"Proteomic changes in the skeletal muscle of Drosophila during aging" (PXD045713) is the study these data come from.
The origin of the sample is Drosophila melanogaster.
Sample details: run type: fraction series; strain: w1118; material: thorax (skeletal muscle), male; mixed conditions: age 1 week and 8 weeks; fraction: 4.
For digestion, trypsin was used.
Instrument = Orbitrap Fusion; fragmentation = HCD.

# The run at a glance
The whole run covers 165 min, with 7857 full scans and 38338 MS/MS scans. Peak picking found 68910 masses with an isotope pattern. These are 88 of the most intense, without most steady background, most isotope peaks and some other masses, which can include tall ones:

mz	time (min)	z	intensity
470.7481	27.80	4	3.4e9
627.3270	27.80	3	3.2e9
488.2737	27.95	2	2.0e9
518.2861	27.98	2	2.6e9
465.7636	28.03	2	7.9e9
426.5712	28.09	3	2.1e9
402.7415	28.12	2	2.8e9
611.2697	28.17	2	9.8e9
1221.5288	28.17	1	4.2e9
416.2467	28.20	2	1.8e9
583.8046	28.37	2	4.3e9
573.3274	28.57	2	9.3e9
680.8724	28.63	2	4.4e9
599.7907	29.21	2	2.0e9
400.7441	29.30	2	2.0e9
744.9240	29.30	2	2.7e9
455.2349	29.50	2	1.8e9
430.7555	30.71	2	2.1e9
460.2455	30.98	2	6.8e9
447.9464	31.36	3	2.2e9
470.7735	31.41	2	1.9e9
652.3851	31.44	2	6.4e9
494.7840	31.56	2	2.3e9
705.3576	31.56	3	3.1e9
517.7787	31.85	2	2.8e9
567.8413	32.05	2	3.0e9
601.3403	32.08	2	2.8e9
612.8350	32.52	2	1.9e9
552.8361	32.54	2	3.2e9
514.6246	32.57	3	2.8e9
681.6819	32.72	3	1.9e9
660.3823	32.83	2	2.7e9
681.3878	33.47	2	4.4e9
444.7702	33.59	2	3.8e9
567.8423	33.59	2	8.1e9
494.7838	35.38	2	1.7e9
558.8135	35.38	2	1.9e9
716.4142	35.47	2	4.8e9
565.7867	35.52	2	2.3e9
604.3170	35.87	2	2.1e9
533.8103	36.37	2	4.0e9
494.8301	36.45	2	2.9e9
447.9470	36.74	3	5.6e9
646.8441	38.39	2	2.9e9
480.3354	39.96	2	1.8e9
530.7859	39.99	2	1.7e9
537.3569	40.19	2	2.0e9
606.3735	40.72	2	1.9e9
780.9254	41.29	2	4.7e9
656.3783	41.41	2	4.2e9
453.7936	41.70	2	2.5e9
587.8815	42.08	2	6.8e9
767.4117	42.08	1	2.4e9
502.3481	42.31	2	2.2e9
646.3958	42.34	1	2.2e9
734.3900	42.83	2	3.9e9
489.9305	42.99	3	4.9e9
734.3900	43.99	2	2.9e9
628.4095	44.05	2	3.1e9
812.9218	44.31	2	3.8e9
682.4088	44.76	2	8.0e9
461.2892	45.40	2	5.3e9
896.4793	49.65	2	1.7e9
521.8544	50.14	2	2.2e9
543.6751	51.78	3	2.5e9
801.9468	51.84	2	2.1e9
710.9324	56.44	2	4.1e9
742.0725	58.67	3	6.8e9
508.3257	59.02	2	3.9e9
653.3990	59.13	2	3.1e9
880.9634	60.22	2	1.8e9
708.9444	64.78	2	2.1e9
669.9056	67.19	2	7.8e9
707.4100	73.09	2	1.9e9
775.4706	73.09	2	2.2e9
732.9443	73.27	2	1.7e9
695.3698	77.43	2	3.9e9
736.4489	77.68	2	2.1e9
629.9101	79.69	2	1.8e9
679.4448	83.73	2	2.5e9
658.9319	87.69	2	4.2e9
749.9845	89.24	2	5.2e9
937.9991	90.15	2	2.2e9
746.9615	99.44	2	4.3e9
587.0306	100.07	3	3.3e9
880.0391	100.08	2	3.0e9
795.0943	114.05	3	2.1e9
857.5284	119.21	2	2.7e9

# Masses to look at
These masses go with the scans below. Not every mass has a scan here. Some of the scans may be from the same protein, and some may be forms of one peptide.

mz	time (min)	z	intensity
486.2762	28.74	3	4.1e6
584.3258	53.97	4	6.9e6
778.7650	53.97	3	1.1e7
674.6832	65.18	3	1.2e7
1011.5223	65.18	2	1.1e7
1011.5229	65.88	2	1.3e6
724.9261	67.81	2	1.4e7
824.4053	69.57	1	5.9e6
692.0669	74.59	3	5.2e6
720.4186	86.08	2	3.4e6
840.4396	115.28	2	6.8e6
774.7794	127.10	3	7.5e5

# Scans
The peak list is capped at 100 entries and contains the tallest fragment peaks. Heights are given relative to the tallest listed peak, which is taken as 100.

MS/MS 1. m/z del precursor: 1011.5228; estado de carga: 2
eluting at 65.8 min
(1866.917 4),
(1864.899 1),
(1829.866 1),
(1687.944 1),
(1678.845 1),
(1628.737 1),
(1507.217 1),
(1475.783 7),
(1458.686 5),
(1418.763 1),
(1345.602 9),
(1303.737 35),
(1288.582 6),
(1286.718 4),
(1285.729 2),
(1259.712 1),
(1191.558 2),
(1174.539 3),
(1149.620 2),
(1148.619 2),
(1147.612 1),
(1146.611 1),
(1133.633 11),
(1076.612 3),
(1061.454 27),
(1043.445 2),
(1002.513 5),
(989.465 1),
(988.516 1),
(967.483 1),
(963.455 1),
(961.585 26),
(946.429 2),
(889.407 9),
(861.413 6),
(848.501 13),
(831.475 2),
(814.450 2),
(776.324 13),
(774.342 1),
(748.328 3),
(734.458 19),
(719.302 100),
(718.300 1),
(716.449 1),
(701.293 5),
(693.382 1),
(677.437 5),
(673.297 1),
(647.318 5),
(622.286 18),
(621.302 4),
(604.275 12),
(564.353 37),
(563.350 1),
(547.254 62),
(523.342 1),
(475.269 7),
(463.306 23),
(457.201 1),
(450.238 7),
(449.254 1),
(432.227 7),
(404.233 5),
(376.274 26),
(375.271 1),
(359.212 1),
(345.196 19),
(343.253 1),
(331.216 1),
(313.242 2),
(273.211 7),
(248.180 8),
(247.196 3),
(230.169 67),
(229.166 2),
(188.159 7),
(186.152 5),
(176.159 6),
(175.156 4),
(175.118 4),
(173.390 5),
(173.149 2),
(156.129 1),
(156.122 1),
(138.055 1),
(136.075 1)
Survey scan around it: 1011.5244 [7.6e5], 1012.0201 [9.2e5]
Peaks accounted for: 376.27 [y1], 463.31 [y2], 564.35 [y3], 677.44 [y4], 734.46 [y5], 848.50 [y6], 961.59 [y7], 1076.61 [y8], 1133.63 [y9], 1303.74 [y11], 1418.76 [y12], 1475.78 [y13], 345.20 [b1], 432.23 [b2], 547.25 [b3], 604.28 [b4], 719.30 [b5], 776.32 [b6], 889.41 [b7], 946.43 [b8], 1061.45 [b9], 1174.54 [b10], 1288.58 [b11], 1345.60 [b12], 1458.69 [b13], 716.45 [y5-H2O], 831.48 [y6-NH3], 1285.73 [y11-H2O], 1286.72 [y11-NH3], 701.29 [b5-H2O], 1043.45 [b9-H2O], 404.23 [a2], 748.33 [a6], 861.41 [a7], 1002.51 [precursor-H2O++], 230.17 [intact tag]
Putative IDs: {"[TMT6plex]-DSDGDGIGDLNGITSK[TMT6plex]": "99%"}

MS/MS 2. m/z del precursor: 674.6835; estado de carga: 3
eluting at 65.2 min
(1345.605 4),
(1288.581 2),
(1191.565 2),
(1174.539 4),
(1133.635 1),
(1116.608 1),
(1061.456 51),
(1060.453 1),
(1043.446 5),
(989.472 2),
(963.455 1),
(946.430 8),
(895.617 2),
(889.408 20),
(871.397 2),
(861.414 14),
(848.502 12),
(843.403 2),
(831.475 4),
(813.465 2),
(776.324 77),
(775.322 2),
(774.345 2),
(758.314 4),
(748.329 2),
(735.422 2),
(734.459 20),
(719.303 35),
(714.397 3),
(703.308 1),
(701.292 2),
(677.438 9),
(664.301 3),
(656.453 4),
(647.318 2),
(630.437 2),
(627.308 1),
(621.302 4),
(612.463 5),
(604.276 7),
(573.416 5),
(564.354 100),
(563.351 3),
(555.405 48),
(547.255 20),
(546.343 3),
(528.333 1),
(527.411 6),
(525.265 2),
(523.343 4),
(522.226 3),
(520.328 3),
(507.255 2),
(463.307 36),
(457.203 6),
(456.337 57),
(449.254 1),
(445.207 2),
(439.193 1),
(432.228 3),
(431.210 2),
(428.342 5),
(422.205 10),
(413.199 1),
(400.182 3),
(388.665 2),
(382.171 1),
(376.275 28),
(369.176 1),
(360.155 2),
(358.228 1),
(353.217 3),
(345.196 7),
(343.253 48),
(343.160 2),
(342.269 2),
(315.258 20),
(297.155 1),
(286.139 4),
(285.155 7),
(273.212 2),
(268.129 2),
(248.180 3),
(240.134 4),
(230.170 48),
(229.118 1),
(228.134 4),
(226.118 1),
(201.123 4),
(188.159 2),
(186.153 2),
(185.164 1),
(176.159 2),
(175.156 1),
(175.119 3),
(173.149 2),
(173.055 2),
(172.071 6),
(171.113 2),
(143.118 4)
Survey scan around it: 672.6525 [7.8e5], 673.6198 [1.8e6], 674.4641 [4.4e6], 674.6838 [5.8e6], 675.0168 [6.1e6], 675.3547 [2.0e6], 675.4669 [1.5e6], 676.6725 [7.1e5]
The same neutral mass as scan 1, at another charge. Shared peaks include that scan's b12, y1, y2, y3, y4, y5, y6 and y9.
Peaks accounted for: 376.28 [y1], 463.31 [y2], 564.35 [y3], 677.44 [y4], 734.46 [y5], 848.50 [y6], 1133.64 [y9], 345.20 [b1], 432.23 [b2], 547.26 [b3], 604.28 [b4], 719.30 [b5], 776.32 [b6], 889.41 [b7], 946.43 [b8], 1061.46 [b9], 1174.54 [b10], 1288.58 [b11], 1345.61 [b12], 546.34 [y3-H2O], 831.48 [y6-NH3], 1116.61 [y9-NH3], 701.29 [b5-H2O], 758.31 [b6-H2O], 871.40 [b7-H2O], 1043.45 [b9-H2O], 748.33 [a6], 861.41 [a7], 143.12 [GI-CO internal], 171.11 [GI internal], 172.07 [NG internal], 173.06 [DG internal], 201.12 [DL-CO internal], 228.13 [LN internal], 229.12 [DL internal], 285.16 [LNG internal], 286.14 [DGI internal], 343.16 [DLN internal], 400.18 [GDLN internal], 230.17 [intact tag]
Putative IDs: {"[TMT6plex]-DSDGDGIGDLNGITSK[TMT6plex]": "99%"}

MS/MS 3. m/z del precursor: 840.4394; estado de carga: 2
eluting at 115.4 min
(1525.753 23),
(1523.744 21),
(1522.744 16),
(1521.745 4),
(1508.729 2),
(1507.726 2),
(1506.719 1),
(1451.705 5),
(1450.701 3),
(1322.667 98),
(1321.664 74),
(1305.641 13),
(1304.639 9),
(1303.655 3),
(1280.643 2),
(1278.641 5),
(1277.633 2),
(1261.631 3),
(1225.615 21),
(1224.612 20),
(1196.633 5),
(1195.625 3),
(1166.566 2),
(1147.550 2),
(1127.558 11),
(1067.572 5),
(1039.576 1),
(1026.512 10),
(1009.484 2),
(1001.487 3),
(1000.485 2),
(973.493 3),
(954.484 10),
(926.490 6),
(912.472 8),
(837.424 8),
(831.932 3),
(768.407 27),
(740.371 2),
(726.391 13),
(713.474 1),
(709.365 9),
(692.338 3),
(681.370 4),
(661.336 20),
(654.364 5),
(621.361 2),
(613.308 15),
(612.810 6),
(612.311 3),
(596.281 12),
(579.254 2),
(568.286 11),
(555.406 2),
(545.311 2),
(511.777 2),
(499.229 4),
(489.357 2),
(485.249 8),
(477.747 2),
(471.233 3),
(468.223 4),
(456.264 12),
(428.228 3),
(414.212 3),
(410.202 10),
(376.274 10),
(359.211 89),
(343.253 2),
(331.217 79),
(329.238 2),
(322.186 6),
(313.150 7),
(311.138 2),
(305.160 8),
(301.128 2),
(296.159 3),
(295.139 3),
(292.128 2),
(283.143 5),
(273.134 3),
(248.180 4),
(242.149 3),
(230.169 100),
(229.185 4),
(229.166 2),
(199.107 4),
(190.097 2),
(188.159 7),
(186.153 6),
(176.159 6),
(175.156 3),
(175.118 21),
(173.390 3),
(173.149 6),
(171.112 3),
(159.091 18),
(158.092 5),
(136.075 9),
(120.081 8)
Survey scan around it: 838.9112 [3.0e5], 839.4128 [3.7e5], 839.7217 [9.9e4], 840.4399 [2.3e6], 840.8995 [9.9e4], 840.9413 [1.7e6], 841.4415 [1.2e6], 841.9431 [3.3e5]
Peaks accounted for: 175.12 [y1], 322.19 [y2], 485.25 [y3], 613.31 [y4], 726.39 [y5], 912.47 [y6], 1026.51 [y7], 1127.56 [y8], 1224.61 [y9], 612.81 [y9++], 1321.66 [y10], 661.34 [y10++], 359.21 [b1], 456.26 [b2], 654.36 [b4], 768.41 [b5], 954.48 [b6], 1067.57 [b7], 1195.63 [b8], 158.09 [y1-NH3], 305.16 [y2-NH3], 468.22 [y3-NH3], 596.28 [y4-NH3], 709.37 [y5-NH3], 1009.48 [y7-NH3], 1303.66 [y10-H2O], 1304.64 [y10-NH3], 331.22 [a1], 926.49 [a6], 1039.58 [a7], 831.93 [precursor-NH3++], 171.11 [PT-CO internal], 199.11 [PT internal], 242.15 [LQ internal], 273.13 [NW-CO internal], 283.14 [YF-CO internal], 292.13 [QY internal], 295.14 [PTN-H2O internal], 296.16 [PPT internal], 301.13 [NW internal], 311.14 [YF internal], 313.15 [PTN internal], 410.20 [PPTN internal], 414.21 [NWL internal], 428.23 [WLQ internal], 499.23 [PTNW internal], 612.31 [PTNWL internal], 740.37 [PTNWLQ internal], 120.08 [immonium F], 136.08 [immonium Y], 159.09 [immonium W], 230.17 [intact tag], 1196.63 [b8 isotope], 1225.62 [y9 isotope], 1305.64 [y10-NH3 isotope], 1322.67 [y10 isotope]
Putative IDs: {"[TMT6plex]-EPPTNWLQYFR": "99%"}

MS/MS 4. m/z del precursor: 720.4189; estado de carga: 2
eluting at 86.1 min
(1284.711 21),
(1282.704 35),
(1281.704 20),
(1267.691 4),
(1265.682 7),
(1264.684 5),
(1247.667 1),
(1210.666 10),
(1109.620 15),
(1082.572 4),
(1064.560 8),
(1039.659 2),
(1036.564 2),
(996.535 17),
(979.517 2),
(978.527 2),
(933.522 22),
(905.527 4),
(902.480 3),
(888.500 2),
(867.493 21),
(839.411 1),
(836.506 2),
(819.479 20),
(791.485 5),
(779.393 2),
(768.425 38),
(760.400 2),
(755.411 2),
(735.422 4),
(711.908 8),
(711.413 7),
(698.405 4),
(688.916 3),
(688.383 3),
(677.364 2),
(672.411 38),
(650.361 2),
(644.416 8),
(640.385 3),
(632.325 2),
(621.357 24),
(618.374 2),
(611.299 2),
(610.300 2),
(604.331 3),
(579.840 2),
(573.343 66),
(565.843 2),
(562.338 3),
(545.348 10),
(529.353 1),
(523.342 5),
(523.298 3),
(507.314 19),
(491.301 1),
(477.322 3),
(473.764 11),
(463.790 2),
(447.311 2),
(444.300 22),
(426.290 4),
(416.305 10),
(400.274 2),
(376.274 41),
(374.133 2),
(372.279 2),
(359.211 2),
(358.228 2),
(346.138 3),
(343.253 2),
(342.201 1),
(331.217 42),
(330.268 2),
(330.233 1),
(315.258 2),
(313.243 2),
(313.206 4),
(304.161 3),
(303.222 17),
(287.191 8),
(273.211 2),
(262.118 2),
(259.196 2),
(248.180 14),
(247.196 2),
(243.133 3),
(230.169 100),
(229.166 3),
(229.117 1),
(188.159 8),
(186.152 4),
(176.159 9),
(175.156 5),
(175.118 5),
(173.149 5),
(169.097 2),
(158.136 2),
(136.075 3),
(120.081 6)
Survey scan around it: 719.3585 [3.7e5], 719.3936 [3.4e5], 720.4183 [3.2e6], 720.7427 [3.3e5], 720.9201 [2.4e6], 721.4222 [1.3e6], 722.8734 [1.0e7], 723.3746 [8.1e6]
Peaks accounted for: 376.27 [y1], 507.31 [y2], 621.36 [y3], 768.43 [y4], 867.49 [y5], 996.54 [y6], 1109.62 [y7], 331.22 [b1], 444.30 [b2], 573.34 [b3], 672.41 [b4], 819.48 [b5], 933.52 [b6], 1064.56 [b7], 604.33 [y3-NH3], 978.53 [y6-H2O], 979.52 [y6-NH3], 426.29 [b2-H2O], 303.22 [a1], 416.31 [a2], 545.35 [a3], 644.42 [a4], 791.49 [a5], 905.53 [a6], 1036.56 [a7], 711.41 [precursor-H2O++], 711.91 [precursor-NH3++], 229.12 [EV internal], 243.13 [IE internal], 262.12 [FN internal], 342.20 [IEV internal], 120.08 [immonium F], 230.17 [intact tag]
Putative IDs: {"[TMT6plex]-TIEVFNMK[TMT6plex]": "99%"}

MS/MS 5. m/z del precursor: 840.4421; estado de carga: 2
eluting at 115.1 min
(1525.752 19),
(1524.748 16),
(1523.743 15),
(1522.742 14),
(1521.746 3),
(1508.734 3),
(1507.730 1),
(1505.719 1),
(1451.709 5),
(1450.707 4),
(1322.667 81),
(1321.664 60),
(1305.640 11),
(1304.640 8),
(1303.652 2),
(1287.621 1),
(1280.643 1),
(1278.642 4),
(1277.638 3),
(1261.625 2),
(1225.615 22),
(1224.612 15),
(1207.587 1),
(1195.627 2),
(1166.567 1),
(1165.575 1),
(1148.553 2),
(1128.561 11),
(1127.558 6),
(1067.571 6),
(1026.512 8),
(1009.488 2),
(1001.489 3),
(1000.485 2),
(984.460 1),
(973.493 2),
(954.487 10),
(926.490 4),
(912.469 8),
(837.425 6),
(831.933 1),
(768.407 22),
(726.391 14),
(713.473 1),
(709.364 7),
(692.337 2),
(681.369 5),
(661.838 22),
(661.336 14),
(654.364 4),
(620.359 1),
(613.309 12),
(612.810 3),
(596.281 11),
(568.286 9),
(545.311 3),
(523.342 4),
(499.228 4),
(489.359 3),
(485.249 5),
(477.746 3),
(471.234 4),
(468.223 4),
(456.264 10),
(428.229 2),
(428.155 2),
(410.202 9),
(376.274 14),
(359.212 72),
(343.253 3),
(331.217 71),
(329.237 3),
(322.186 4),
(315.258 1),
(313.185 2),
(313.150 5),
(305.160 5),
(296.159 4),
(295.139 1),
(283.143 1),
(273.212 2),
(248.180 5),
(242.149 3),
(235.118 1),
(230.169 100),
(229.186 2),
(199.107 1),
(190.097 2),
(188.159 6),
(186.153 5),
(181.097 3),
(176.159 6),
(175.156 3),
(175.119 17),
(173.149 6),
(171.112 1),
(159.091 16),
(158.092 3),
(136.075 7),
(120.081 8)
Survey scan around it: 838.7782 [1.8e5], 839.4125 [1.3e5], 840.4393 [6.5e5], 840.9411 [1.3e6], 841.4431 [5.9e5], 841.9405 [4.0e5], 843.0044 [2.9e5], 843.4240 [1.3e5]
Same precursor as scan 3 and at about the same time. Shared peaks include that scan's y5, y6, y7, y8, y9, y9++, y10 and y10++.
Peaks accounted for: 175.12 [y1], 322.19 [y2], 485.25 [y3], 613.31 [y4], 726.39 [y5], 912.47 [y6], 1026.51 [y7], 1127.56 [y8], 1224.61 [y9], 612.81 [y9++], 1321.66 [y10], 661.34 [y10++], 359.21 [b1], 456.26 [b2], 654.36 [b4], 768.41 [b5], 954.49 [b6], 1067.57 [b7], 1195.63 [b8], 158.09 [y1-NH3], 305.16 [y2-NH3], 468.22 [y3-NH3], 596.28 [y4-NH3], 709.36 [y5-NH3], 1009.49 [y7-NH3], 1207.59 [y9-NH3], 1303.65 [y10-H2O], 1304.64 [y10-NH3], 331.22 [a1], 926.49 [a6], 831.93 [precursor-NH3++], 171.11 [PT-CO internal], 181.10 [PT-H2O internal], 199.11 [PT internal], 242.15 [LQ internal], 295.14 [PTN-H2O internal], 296.16 [PPT internal], 313.15 [PTN internal], 410.20 [PPTN internal], 428.23 [WLQ internal], 499.23 [PTNW internal], 120.08 [immonium F], 136.08 [immonium Y], 159.09 [immonium W], 230.17 [intact tag], 661.84 [y10++ isotope], 1225.62 [y9 isotope], 1305.64 [y10-NH3 isotope], 1322.67 [y10 isotope]
Putative IDs: {"[TMT6plex]-EPPTNWLQYFR": "99%"}

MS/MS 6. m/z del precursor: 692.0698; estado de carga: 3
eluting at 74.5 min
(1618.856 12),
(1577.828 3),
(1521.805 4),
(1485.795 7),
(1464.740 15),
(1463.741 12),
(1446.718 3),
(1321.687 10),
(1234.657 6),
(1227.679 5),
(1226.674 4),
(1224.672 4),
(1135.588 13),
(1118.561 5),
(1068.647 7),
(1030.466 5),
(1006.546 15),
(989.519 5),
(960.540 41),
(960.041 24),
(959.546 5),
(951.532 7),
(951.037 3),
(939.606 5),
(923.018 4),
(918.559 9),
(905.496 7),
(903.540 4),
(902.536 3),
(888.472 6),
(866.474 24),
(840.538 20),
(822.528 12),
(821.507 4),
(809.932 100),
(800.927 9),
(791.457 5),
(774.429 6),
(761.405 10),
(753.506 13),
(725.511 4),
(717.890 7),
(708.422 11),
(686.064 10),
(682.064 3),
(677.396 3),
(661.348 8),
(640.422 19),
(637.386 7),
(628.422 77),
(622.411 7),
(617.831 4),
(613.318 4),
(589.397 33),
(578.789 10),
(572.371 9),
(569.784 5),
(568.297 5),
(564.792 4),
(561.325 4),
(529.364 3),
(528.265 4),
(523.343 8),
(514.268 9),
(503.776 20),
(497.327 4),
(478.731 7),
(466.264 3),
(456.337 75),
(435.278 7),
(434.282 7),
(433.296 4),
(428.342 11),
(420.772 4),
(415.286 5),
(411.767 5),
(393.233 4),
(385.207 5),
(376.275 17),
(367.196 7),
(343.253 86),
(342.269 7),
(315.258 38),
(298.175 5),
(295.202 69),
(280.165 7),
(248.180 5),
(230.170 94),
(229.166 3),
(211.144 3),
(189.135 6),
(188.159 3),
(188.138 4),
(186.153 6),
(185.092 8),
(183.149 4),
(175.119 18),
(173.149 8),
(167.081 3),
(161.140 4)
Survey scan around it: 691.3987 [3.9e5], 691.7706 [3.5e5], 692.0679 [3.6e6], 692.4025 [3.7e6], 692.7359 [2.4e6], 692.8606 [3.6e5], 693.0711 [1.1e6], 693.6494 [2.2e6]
Peaks accounted for: 175.12 [y1], 589.40 [y3], 295.20 [y3++], 791.46 [y5], 905.50 [y6], 1006.55 [y7], 503.78 [y7++], 1135.59 [y8], 568.30 [y8++], 1234.66 [y9], 617.83 [y9++], 1321.69 [y10], 661.35 [y10++], 717.89 [y11++], 1521.81 [y12], 761.41 [y12++], 1618.86 [y13], 809.93 [y13++], 866.47 [y14++], 343.25 [b1], 456.34 [b2], 640.42 [b4], 753.51 [b5], 840.54 [b6], 939.61 [b7], 1068.65 [b8], 1485.80 [b12], 572.37 [y3-NH3], 774.43 [y5-NH3], 888.47 [y6-NH3], 989.52 [y7-NH3], 1118.56 [y8-NH3], 800.93 [y13-H2O++], 622.41 [b4-H2O], 822.53 [b6-H2O], 315.26 [a1], 428.34 [a2], 725.51 [a5], 686.06 [precursor-H2O+++], 167.08 [PS-H2O internal], 183.15 [IP-CO internal], 185.09 [PS internal], 211.14 [IP internal], 280.17 [IPS-H2O internal], 298.18 [IPS internal], 385.21 [PSLS internal], 415.29 [GK[TMT6plex] internal], 613.32 [PSLSVE internal], 230.17 [intact tag]
Putative IDs: {"[TMT6plex]-IIPSLSVETNSDGK[TMT6plex]R": "99%"}

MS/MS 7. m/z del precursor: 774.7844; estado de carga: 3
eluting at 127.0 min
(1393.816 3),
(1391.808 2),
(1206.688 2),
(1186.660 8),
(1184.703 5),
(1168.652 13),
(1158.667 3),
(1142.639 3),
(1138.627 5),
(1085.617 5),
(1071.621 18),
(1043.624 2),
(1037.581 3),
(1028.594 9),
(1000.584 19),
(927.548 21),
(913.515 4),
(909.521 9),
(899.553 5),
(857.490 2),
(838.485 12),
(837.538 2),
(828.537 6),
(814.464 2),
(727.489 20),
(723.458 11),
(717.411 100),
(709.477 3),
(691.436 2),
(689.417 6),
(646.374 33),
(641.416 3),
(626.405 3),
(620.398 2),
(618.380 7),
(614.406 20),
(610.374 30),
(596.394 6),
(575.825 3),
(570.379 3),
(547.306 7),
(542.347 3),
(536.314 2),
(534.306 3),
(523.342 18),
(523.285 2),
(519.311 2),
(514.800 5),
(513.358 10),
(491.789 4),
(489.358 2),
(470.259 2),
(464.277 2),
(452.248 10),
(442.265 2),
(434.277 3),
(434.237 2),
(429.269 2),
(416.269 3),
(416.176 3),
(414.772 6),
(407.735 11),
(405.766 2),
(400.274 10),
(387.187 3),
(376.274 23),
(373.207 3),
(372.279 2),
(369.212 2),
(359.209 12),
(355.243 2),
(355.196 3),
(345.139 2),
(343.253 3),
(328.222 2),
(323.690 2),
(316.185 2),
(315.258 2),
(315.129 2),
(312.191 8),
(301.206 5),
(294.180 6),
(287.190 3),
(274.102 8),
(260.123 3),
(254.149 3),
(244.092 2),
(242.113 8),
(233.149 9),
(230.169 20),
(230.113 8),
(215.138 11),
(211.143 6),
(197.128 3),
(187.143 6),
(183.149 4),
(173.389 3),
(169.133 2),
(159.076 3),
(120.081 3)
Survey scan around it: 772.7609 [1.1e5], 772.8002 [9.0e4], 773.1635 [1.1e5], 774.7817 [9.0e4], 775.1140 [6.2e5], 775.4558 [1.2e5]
Peaks accounted for: 376.27 [y1], 523.34 [y2], 610.37 [y3], 723.46 [y4], 838.49 [y5], 909.52 [y6], 1037.58 [y7], 1138.63 [y8], 301.21 [b1], 400.27 [b2], 513.36 [b3], 614.41 [b4], 727.49 [b5], 828.54 [b6], 1000.58 [b8], 1071.62 [b9], 1184.70 [b10], 596.39 [b4-H2O], 709.48 [b5-H2O], 372.28 [a2], 1043.62 [a9], 244.09 [GDA internal], 274.10 [TGD internal], 315.13 [QAD internal], 316.19 [TLT internal], 328.22 [LTL internal], 345.14 [TGDA internal], 373.21 [TLTG internal], 387.19 [LTGD internal], 416.18 [TQAD internal], 429.27 [LTLT internal], 120.08 [immonium F], 230.17 [intact tag]
Putative IDs: {"[TMT6plex]-AVLTLTGDAITQADISFK[TMT6plex]": "99%"}

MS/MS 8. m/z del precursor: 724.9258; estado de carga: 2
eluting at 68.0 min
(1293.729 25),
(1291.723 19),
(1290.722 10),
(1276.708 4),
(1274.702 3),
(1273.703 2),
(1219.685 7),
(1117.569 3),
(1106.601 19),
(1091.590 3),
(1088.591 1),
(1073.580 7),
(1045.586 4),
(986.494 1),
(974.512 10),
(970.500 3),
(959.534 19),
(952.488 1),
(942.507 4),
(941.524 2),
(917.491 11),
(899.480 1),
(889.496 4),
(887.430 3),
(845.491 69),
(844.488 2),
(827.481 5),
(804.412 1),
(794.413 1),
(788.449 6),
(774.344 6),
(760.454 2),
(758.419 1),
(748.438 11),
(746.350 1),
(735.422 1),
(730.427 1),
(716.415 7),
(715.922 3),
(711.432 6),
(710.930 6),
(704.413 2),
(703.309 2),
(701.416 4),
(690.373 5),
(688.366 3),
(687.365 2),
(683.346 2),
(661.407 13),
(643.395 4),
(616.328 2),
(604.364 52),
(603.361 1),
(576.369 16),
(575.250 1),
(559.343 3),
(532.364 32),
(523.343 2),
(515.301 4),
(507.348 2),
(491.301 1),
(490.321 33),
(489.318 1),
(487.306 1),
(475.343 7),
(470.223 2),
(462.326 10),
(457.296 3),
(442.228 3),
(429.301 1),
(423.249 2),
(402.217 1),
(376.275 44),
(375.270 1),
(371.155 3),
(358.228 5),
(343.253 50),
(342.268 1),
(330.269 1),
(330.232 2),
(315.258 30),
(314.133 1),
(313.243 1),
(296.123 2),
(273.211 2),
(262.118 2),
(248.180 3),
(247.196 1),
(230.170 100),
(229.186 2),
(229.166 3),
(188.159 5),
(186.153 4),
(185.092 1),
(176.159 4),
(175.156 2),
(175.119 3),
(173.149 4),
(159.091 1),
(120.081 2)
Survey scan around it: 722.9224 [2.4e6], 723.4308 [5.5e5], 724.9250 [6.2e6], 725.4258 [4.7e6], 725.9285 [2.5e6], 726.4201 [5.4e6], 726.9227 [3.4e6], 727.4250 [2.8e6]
Peaks accounted for: 376.28 [y1], 475.34 [y2], 532.36 [y3], 661.41 [y4], 748.44 [y5], 845.49 [y6], 423.25 [y6++], 959.53 [y7], 1106.60 [y8], 343.25 [b1], 490.32 [b2], 604.36 [b3], 701.42 [b4], 788.45 [b5], 917.49 [b6], 974.51 [b7], 1073.58 [b8], 643.40 [y4-H2O], 730.43 [y5-H2O], 827.48 [y6-H2O], 941.52 [y7-H2O], 942.51 [y7-NH3], 1088.59 [y8-H2O], 899.48 [b6-H2O], 315.26 [a1], 462.33 [a2], 576.37 [a3], 760.45 [a5], 889.50 [a6], 1045.59 [a8], 715.92 [precursor-H2O++], 716.42 [precursor-NH3++], 185.09 [PS internal], 262.12 [FN internal], 296.12 [PSE-H2O internal], 314.13 [PSE internal], 371.16 [PSEG internal], 470.22 [PSEGV internal], 120.08 [immonium F], 230.17 [intact tag]
Putative IDs: {"[TMT6plex]-LFNPSEGVK[TMT6plex]": "99%"}

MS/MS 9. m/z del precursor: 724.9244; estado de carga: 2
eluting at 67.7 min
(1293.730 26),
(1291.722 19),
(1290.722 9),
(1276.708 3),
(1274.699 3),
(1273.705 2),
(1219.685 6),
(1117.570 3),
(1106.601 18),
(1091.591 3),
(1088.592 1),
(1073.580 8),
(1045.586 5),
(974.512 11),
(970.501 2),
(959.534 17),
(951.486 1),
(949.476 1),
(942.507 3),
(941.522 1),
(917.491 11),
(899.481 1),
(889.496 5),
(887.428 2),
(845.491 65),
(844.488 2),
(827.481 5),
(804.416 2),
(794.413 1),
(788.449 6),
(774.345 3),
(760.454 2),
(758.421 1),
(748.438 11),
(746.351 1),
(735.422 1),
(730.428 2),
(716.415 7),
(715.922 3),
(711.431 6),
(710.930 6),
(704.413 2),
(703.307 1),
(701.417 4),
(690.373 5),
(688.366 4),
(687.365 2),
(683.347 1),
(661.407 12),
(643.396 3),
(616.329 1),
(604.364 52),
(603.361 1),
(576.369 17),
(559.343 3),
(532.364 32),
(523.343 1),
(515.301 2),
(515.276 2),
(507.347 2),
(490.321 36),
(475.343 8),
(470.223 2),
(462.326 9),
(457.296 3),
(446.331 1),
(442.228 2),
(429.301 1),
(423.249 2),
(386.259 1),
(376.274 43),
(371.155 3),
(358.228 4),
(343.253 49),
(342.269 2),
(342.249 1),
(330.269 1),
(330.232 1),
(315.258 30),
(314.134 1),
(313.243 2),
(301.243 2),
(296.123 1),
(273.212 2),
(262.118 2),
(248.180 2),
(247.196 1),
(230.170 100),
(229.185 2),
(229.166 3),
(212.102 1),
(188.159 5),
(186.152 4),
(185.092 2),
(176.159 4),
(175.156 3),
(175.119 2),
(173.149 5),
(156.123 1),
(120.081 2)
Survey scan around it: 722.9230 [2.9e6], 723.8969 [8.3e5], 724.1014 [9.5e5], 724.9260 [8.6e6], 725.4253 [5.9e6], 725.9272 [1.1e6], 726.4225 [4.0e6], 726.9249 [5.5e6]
The same precursor as scan 8 and at about the same time. Shared peaks include scan 8's y2, y3, y4, y5, y6, y6++, y7 and y8.
Peaks accounted for: 376.27 [y1], 475.34 [y2], 532.36 [y3], 661.41 [y4], 748.44 [y5], 845.49 [y6], 423.25 [y6++], 959.53 [y7], 1106.60 [y8], 343.25 [b1], 490.32 [b2], 604.36 [b3], 701.42 [b4], 788.45 [b5], 917.49 [b6], 974.51 [b7], 1073.58 [b8], 643.40 [y4-H2O], 730.43 [y5-H2O], 827.48 [y6-H2O], 941.52 [y7-H2O], 942.51 [y7-NH3], 1088.59 [y8-H2O], 899.48 [b6-H2O], 315.26 [a1], 462.33 [a2], 576.37 [a3], 760.45 [a5], 889.50 [a6], 1045.59 [a8], 715.92 [precursor-H2O++], 716.42 [precursor-NH3++], 185.09 [PS internal], 212.10 [NP internal], 262.12 [FN internal], 296.12 [PSE-H2O internal], 314.13 [PSE internal], 371.16 [PSEG internal], 470.22 [PSEGV internal], 120.08 [immonium F], 230.17 [intact tag]
Putative IDs: {"[TMT6plex]-LFNPSEGVK[TMT6plex]": "99%"}

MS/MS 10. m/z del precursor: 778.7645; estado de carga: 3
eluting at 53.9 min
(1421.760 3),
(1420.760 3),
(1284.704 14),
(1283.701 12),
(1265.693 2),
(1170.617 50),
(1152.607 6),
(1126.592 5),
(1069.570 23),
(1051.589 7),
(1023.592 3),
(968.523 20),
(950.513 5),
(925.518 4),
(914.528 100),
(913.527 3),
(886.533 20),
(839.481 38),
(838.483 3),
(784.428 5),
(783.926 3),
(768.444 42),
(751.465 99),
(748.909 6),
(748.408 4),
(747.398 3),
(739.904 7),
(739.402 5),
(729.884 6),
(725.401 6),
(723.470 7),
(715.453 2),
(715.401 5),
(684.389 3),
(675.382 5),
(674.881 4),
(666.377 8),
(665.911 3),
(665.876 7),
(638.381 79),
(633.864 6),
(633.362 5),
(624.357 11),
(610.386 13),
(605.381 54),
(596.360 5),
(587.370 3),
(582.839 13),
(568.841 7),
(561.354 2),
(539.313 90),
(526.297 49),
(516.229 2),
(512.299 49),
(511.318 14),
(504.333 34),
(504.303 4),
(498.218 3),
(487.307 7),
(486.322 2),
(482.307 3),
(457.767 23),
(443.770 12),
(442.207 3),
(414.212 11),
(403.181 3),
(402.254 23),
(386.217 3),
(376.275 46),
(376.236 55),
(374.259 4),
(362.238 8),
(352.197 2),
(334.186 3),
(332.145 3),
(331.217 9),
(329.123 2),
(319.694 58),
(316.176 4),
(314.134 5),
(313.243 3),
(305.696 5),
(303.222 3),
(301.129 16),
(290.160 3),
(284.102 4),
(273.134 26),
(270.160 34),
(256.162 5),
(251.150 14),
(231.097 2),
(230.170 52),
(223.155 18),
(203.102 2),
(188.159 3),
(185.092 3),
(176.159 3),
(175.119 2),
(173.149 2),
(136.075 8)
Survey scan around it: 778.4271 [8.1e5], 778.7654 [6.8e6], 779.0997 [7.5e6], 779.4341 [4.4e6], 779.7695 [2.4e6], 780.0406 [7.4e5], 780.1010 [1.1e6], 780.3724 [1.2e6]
Peaks accounted for: 376.28 [y1], 504.33 [y2], 605.38 [y3], 768.44 [y4], 839.48 [y5], 968.52 [y6], 1069.57 [y7], 1170.62 [y8], 1283.70 [y9], 1420.76 [y10], 331.22 [b1], 402.25 [b2], 539.31 [b3], 270.16 [b3++], 638.38 [b4], 319.69 [b4++], 751.47 [b5], 376.24 [b5++], 914.53 [b6], 457.77 [b6++], 1051.59 [b7], 526.30 [b7++], 582.84 [b8++], 633.36 [b9++], 748.41 [b11++], 783.93 [b12++], 486.32 [y2-H2O], 487.31 [y2-NH3], 587.37 [y3-H2O], 950.51 [y6-H2O], 1152.61 [y8-H2O], 1265.69 [y9-H2O], 624.36 [b9-H2O++], 674.88 [b10-H2O++], 739.40 [b11-H2O++], 303.22 [a1], 374.26 [a2], 511.32 [a3], 610.39 [a4], 723.47 [a5], 886.53 [a6], 1023.59 [a7], 185.09 [TT-H2O internal], 203.10 [TT internal], 223.16 [HI-CO internal], 231.10 [TE internal], 251.15 [HI internal], 273.13 [YH-CO internal], 301.13 [YH internal], 314.13 [TTE-H2O internal], 332.15 [TTE internal], 334.19 [HIT-H2O internal], 352.20 [HIT internal], 403.18 [TTEA internal], 414.21 [LYH internal], 136.08 [immonium Y], 230.17 [intact tag], 633.86 [b9++ isotope], 675.38 [b10-H2O++ isotope], 739.90 [b11-H2O++ isotope], 748.91 [b11++ isotope], 784.43 [b12++ isotope], 1284.70 [y9 isotope], 1421.76 [y10 isotope]
Putative IDs: {"[TMT6plex]-TAHVLYHITTEAYTQK[TMT6plex]": "99%"}

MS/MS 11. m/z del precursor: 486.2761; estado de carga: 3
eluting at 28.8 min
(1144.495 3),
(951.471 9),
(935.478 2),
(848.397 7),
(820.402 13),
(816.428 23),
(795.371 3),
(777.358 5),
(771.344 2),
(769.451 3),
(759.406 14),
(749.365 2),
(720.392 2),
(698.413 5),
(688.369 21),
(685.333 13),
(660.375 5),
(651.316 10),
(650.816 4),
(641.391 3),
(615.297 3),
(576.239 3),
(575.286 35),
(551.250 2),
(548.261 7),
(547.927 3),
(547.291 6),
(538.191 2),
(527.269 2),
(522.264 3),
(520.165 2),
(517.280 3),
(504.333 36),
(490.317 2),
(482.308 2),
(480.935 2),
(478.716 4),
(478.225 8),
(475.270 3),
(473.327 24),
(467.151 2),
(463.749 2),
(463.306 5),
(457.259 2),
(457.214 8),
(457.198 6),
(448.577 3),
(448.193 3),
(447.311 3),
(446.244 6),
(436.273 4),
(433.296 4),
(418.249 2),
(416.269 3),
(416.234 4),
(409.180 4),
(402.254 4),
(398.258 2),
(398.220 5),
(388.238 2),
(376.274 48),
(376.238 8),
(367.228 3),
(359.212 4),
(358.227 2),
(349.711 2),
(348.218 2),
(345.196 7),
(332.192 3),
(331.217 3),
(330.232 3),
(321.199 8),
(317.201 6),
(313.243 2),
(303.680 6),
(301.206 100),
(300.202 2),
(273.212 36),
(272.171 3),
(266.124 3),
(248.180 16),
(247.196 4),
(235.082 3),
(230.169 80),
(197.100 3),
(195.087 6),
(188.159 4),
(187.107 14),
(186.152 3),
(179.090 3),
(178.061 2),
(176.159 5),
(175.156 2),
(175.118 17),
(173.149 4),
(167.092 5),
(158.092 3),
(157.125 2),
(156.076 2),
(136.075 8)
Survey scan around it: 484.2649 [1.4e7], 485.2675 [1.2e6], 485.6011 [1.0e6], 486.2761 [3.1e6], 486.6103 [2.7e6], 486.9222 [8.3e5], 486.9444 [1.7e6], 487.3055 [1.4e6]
Peaks accounted for: 376.27 [y1], 504.33 [y2], 641.39 [y3], 321.20 [y3++], 698.41 [y4], 349.71 [y4++], 769.45 [y5], 345.20 [b1], 446.24 [b2], 575.29 [b3], 688.37 [b4], 759.41 [b5], 816.43 [b6], 935.48 [b7-H2O], 317.20 [a1], 418.25 [a2], 547.29 [a3], 660.38 [a4], 266.12 [AGH internal], 230.17 [intact tag]
Putative IDs: {"[TMT6plex]-DTELAGHQK[TMT6plex]": "99%"}

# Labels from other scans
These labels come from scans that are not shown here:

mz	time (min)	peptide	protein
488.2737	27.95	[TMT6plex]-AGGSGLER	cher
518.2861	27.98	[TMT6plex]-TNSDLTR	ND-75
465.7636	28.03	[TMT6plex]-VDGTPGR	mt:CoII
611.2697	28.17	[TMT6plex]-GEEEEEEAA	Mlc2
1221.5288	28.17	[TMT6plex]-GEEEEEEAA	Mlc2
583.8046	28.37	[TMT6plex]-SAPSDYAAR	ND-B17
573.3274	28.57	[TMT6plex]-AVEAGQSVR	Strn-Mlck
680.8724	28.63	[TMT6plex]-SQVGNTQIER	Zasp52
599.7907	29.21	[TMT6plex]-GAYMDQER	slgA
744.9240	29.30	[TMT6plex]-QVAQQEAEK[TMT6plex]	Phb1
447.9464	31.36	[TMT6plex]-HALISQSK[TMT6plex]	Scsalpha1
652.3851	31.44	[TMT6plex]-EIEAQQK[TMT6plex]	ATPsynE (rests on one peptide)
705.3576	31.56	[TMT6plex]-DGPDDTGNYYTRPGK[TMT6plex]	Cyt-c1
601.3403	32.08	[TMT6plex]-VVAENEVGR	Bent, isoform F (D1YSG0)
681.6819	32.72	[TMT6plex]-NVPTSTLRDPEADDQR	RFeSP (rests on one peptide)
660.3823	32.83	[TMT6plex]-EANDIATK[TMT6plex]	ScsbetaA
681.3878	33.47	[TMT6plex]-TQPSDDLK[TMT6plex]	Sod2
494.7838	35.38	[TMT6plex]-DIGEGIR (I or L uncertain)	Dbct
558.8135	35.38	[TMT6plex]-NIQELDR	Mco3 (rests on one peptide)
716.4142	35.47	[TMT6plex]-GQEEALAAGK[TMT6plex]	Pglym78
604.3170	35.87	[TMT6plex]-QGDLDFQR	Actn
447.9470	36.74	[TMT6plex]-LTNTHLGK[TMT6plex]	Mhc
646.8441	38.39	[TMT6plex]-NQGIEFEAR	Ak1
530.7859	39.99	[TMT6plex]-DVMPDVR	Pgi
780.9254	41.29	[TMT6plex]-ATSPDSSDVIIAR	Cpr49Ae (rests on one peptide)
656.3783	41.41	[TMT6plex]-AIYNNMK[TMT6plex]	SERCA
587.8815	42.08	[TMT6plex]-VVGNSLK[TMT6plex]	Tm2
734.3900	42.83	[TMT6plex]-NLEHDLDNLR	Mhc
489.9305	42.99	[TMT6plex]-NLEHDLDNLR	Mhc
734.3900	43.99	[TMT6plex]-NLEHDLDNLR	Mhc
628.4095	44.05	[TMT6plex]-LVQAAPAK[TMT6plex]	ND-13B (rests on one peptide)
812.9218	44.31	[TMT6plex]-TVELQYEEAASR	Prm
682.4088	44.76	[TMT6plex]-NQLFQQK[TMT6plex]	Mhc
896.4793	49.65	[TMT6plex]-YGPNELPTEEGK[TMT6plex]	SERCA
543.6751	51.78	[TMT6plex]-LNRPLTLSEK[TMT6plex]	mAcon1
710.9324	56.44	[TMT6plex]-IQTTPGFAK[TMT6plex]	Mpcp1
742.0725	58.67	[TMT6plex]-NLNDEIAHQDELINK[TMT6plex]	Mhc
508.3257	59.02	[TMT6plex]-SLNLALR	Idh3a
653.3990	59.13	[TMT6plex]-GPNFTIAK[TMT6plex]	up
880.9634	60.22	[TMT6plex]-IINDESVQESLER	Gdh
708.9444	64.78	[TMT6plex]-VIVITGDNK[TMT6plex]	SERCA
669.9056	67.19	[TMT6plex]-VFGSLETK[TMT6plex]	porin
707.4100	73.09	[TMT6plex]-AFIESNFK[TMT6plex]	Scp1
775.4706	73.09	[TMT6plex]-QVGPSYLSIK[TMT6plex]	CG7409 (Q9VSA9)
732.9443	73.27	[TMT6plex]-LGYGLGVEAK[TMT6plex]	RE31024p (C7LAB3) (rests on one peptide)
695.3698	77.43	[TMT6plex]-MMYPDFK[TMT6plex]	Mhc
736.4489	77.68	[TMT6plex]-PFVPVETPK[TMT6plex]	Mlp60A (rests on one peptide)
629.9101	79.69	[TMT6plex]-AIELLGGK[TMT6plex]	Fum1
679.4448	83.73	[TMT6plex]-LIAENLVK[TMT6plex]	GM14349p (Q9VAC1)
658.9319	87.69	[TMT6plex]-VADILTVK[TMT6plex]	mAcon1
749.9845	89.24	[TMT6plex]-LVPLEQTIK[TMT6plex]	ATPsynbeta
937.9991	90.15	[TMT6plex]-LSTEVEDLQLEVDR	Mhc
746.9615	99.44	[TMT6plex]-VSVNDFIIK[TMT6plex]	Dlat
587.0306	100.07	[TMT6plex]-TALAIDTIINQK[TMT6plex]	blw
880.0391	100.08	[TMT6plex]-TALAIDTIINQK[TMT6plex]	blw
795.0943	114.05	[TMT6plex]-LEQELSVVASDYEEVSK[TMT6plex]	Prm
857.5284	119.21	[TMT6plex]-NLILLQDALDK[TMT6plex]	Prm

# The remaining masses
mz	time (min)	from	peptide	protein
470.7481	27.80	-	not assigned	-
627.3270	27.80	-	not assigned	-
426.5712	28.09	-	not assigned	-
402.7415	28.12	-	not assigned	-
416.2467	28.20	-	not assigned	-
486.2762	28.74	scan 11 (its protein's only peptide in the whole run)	[TMT6plex]-DTELAGHQK[TMT6plex]	anon-EST:Posey105 (rests on one peptide)
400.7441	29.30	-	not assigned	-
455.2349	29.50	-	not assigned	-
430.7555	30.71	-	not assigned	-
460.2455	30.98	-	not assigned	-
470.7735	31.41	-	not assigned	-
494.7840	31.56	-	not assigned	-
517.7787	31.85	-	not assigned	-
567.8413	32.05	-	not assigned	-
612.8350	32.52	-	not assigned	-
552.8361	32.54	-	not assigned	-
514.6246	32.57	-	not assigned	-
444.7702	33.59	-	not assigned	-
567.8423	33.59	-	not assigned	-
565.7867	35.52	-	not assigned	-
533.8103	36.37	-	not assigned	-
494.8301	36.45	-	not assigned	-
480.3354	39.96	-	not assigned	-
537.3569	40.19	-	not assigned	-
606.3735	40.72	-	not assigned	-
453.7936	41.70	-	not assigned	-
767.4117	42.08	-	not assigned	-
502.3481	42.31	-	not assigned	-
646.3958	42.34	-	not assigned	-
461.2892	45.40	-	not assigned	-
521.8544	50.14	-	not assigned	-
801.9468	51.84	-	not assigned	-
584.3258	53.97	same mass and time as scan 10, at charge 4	[TMT6plex]-TAHVLYHITTEAYTQK[TMT6plex]	Fas1
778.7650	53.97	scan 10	[TMT6plex]-TAHVLYHITTEAYTQK[TMT6plex]	Fas1
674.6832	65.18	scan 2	[TMT6plex]-DSDGDGIGDLNGITSK[TMT6plex]	Mal-A7
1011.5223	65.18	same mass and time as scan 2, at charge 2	[TMT6plex]-DSDGDGIGDLNGITSK[TMT6plex]	Mal-A7
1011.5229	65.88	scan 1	[TMT6plex]-DSDGDGIGDLNGITSK[TMT6plex]	Mal-A7
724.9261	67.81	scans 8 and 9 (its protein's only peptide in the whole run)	[TMT6plex]-LFNPSEGVK[TMT6plex]	Calx (rests on one peptide)
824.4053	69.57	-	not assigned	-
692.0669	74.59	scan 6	[TMT6plex]-IIPSLSVETNSDGK[TMT6plex]R	Fas1
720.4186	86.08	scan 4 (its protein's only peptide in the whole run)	[TMT6plex]-TIEVFNMK[TMT6plex]	CG7083 (rests on one peptide)
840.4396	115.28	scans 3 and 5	[TMT6plex]-EPPTNWLQYFR	a variant or close relative of Mal-A7
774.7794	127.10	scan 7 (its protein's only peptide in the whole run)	[TMT6plex]-AVLTLTGDAITQADISFK[TMT6plex]	rogdi (rests on one peptide)

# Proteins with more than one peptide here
- Scans 1, 2, 3 and 5: 2 peptides of alpha-glucosidase (Mal-A7, A1Z7F2) or of its close relatives.
- Scans 6 and 10: 2 peptides of Fasciclin-1 (Fas1, P10674). These scans cover residues 72-87 and 120-134 of its 652 residues.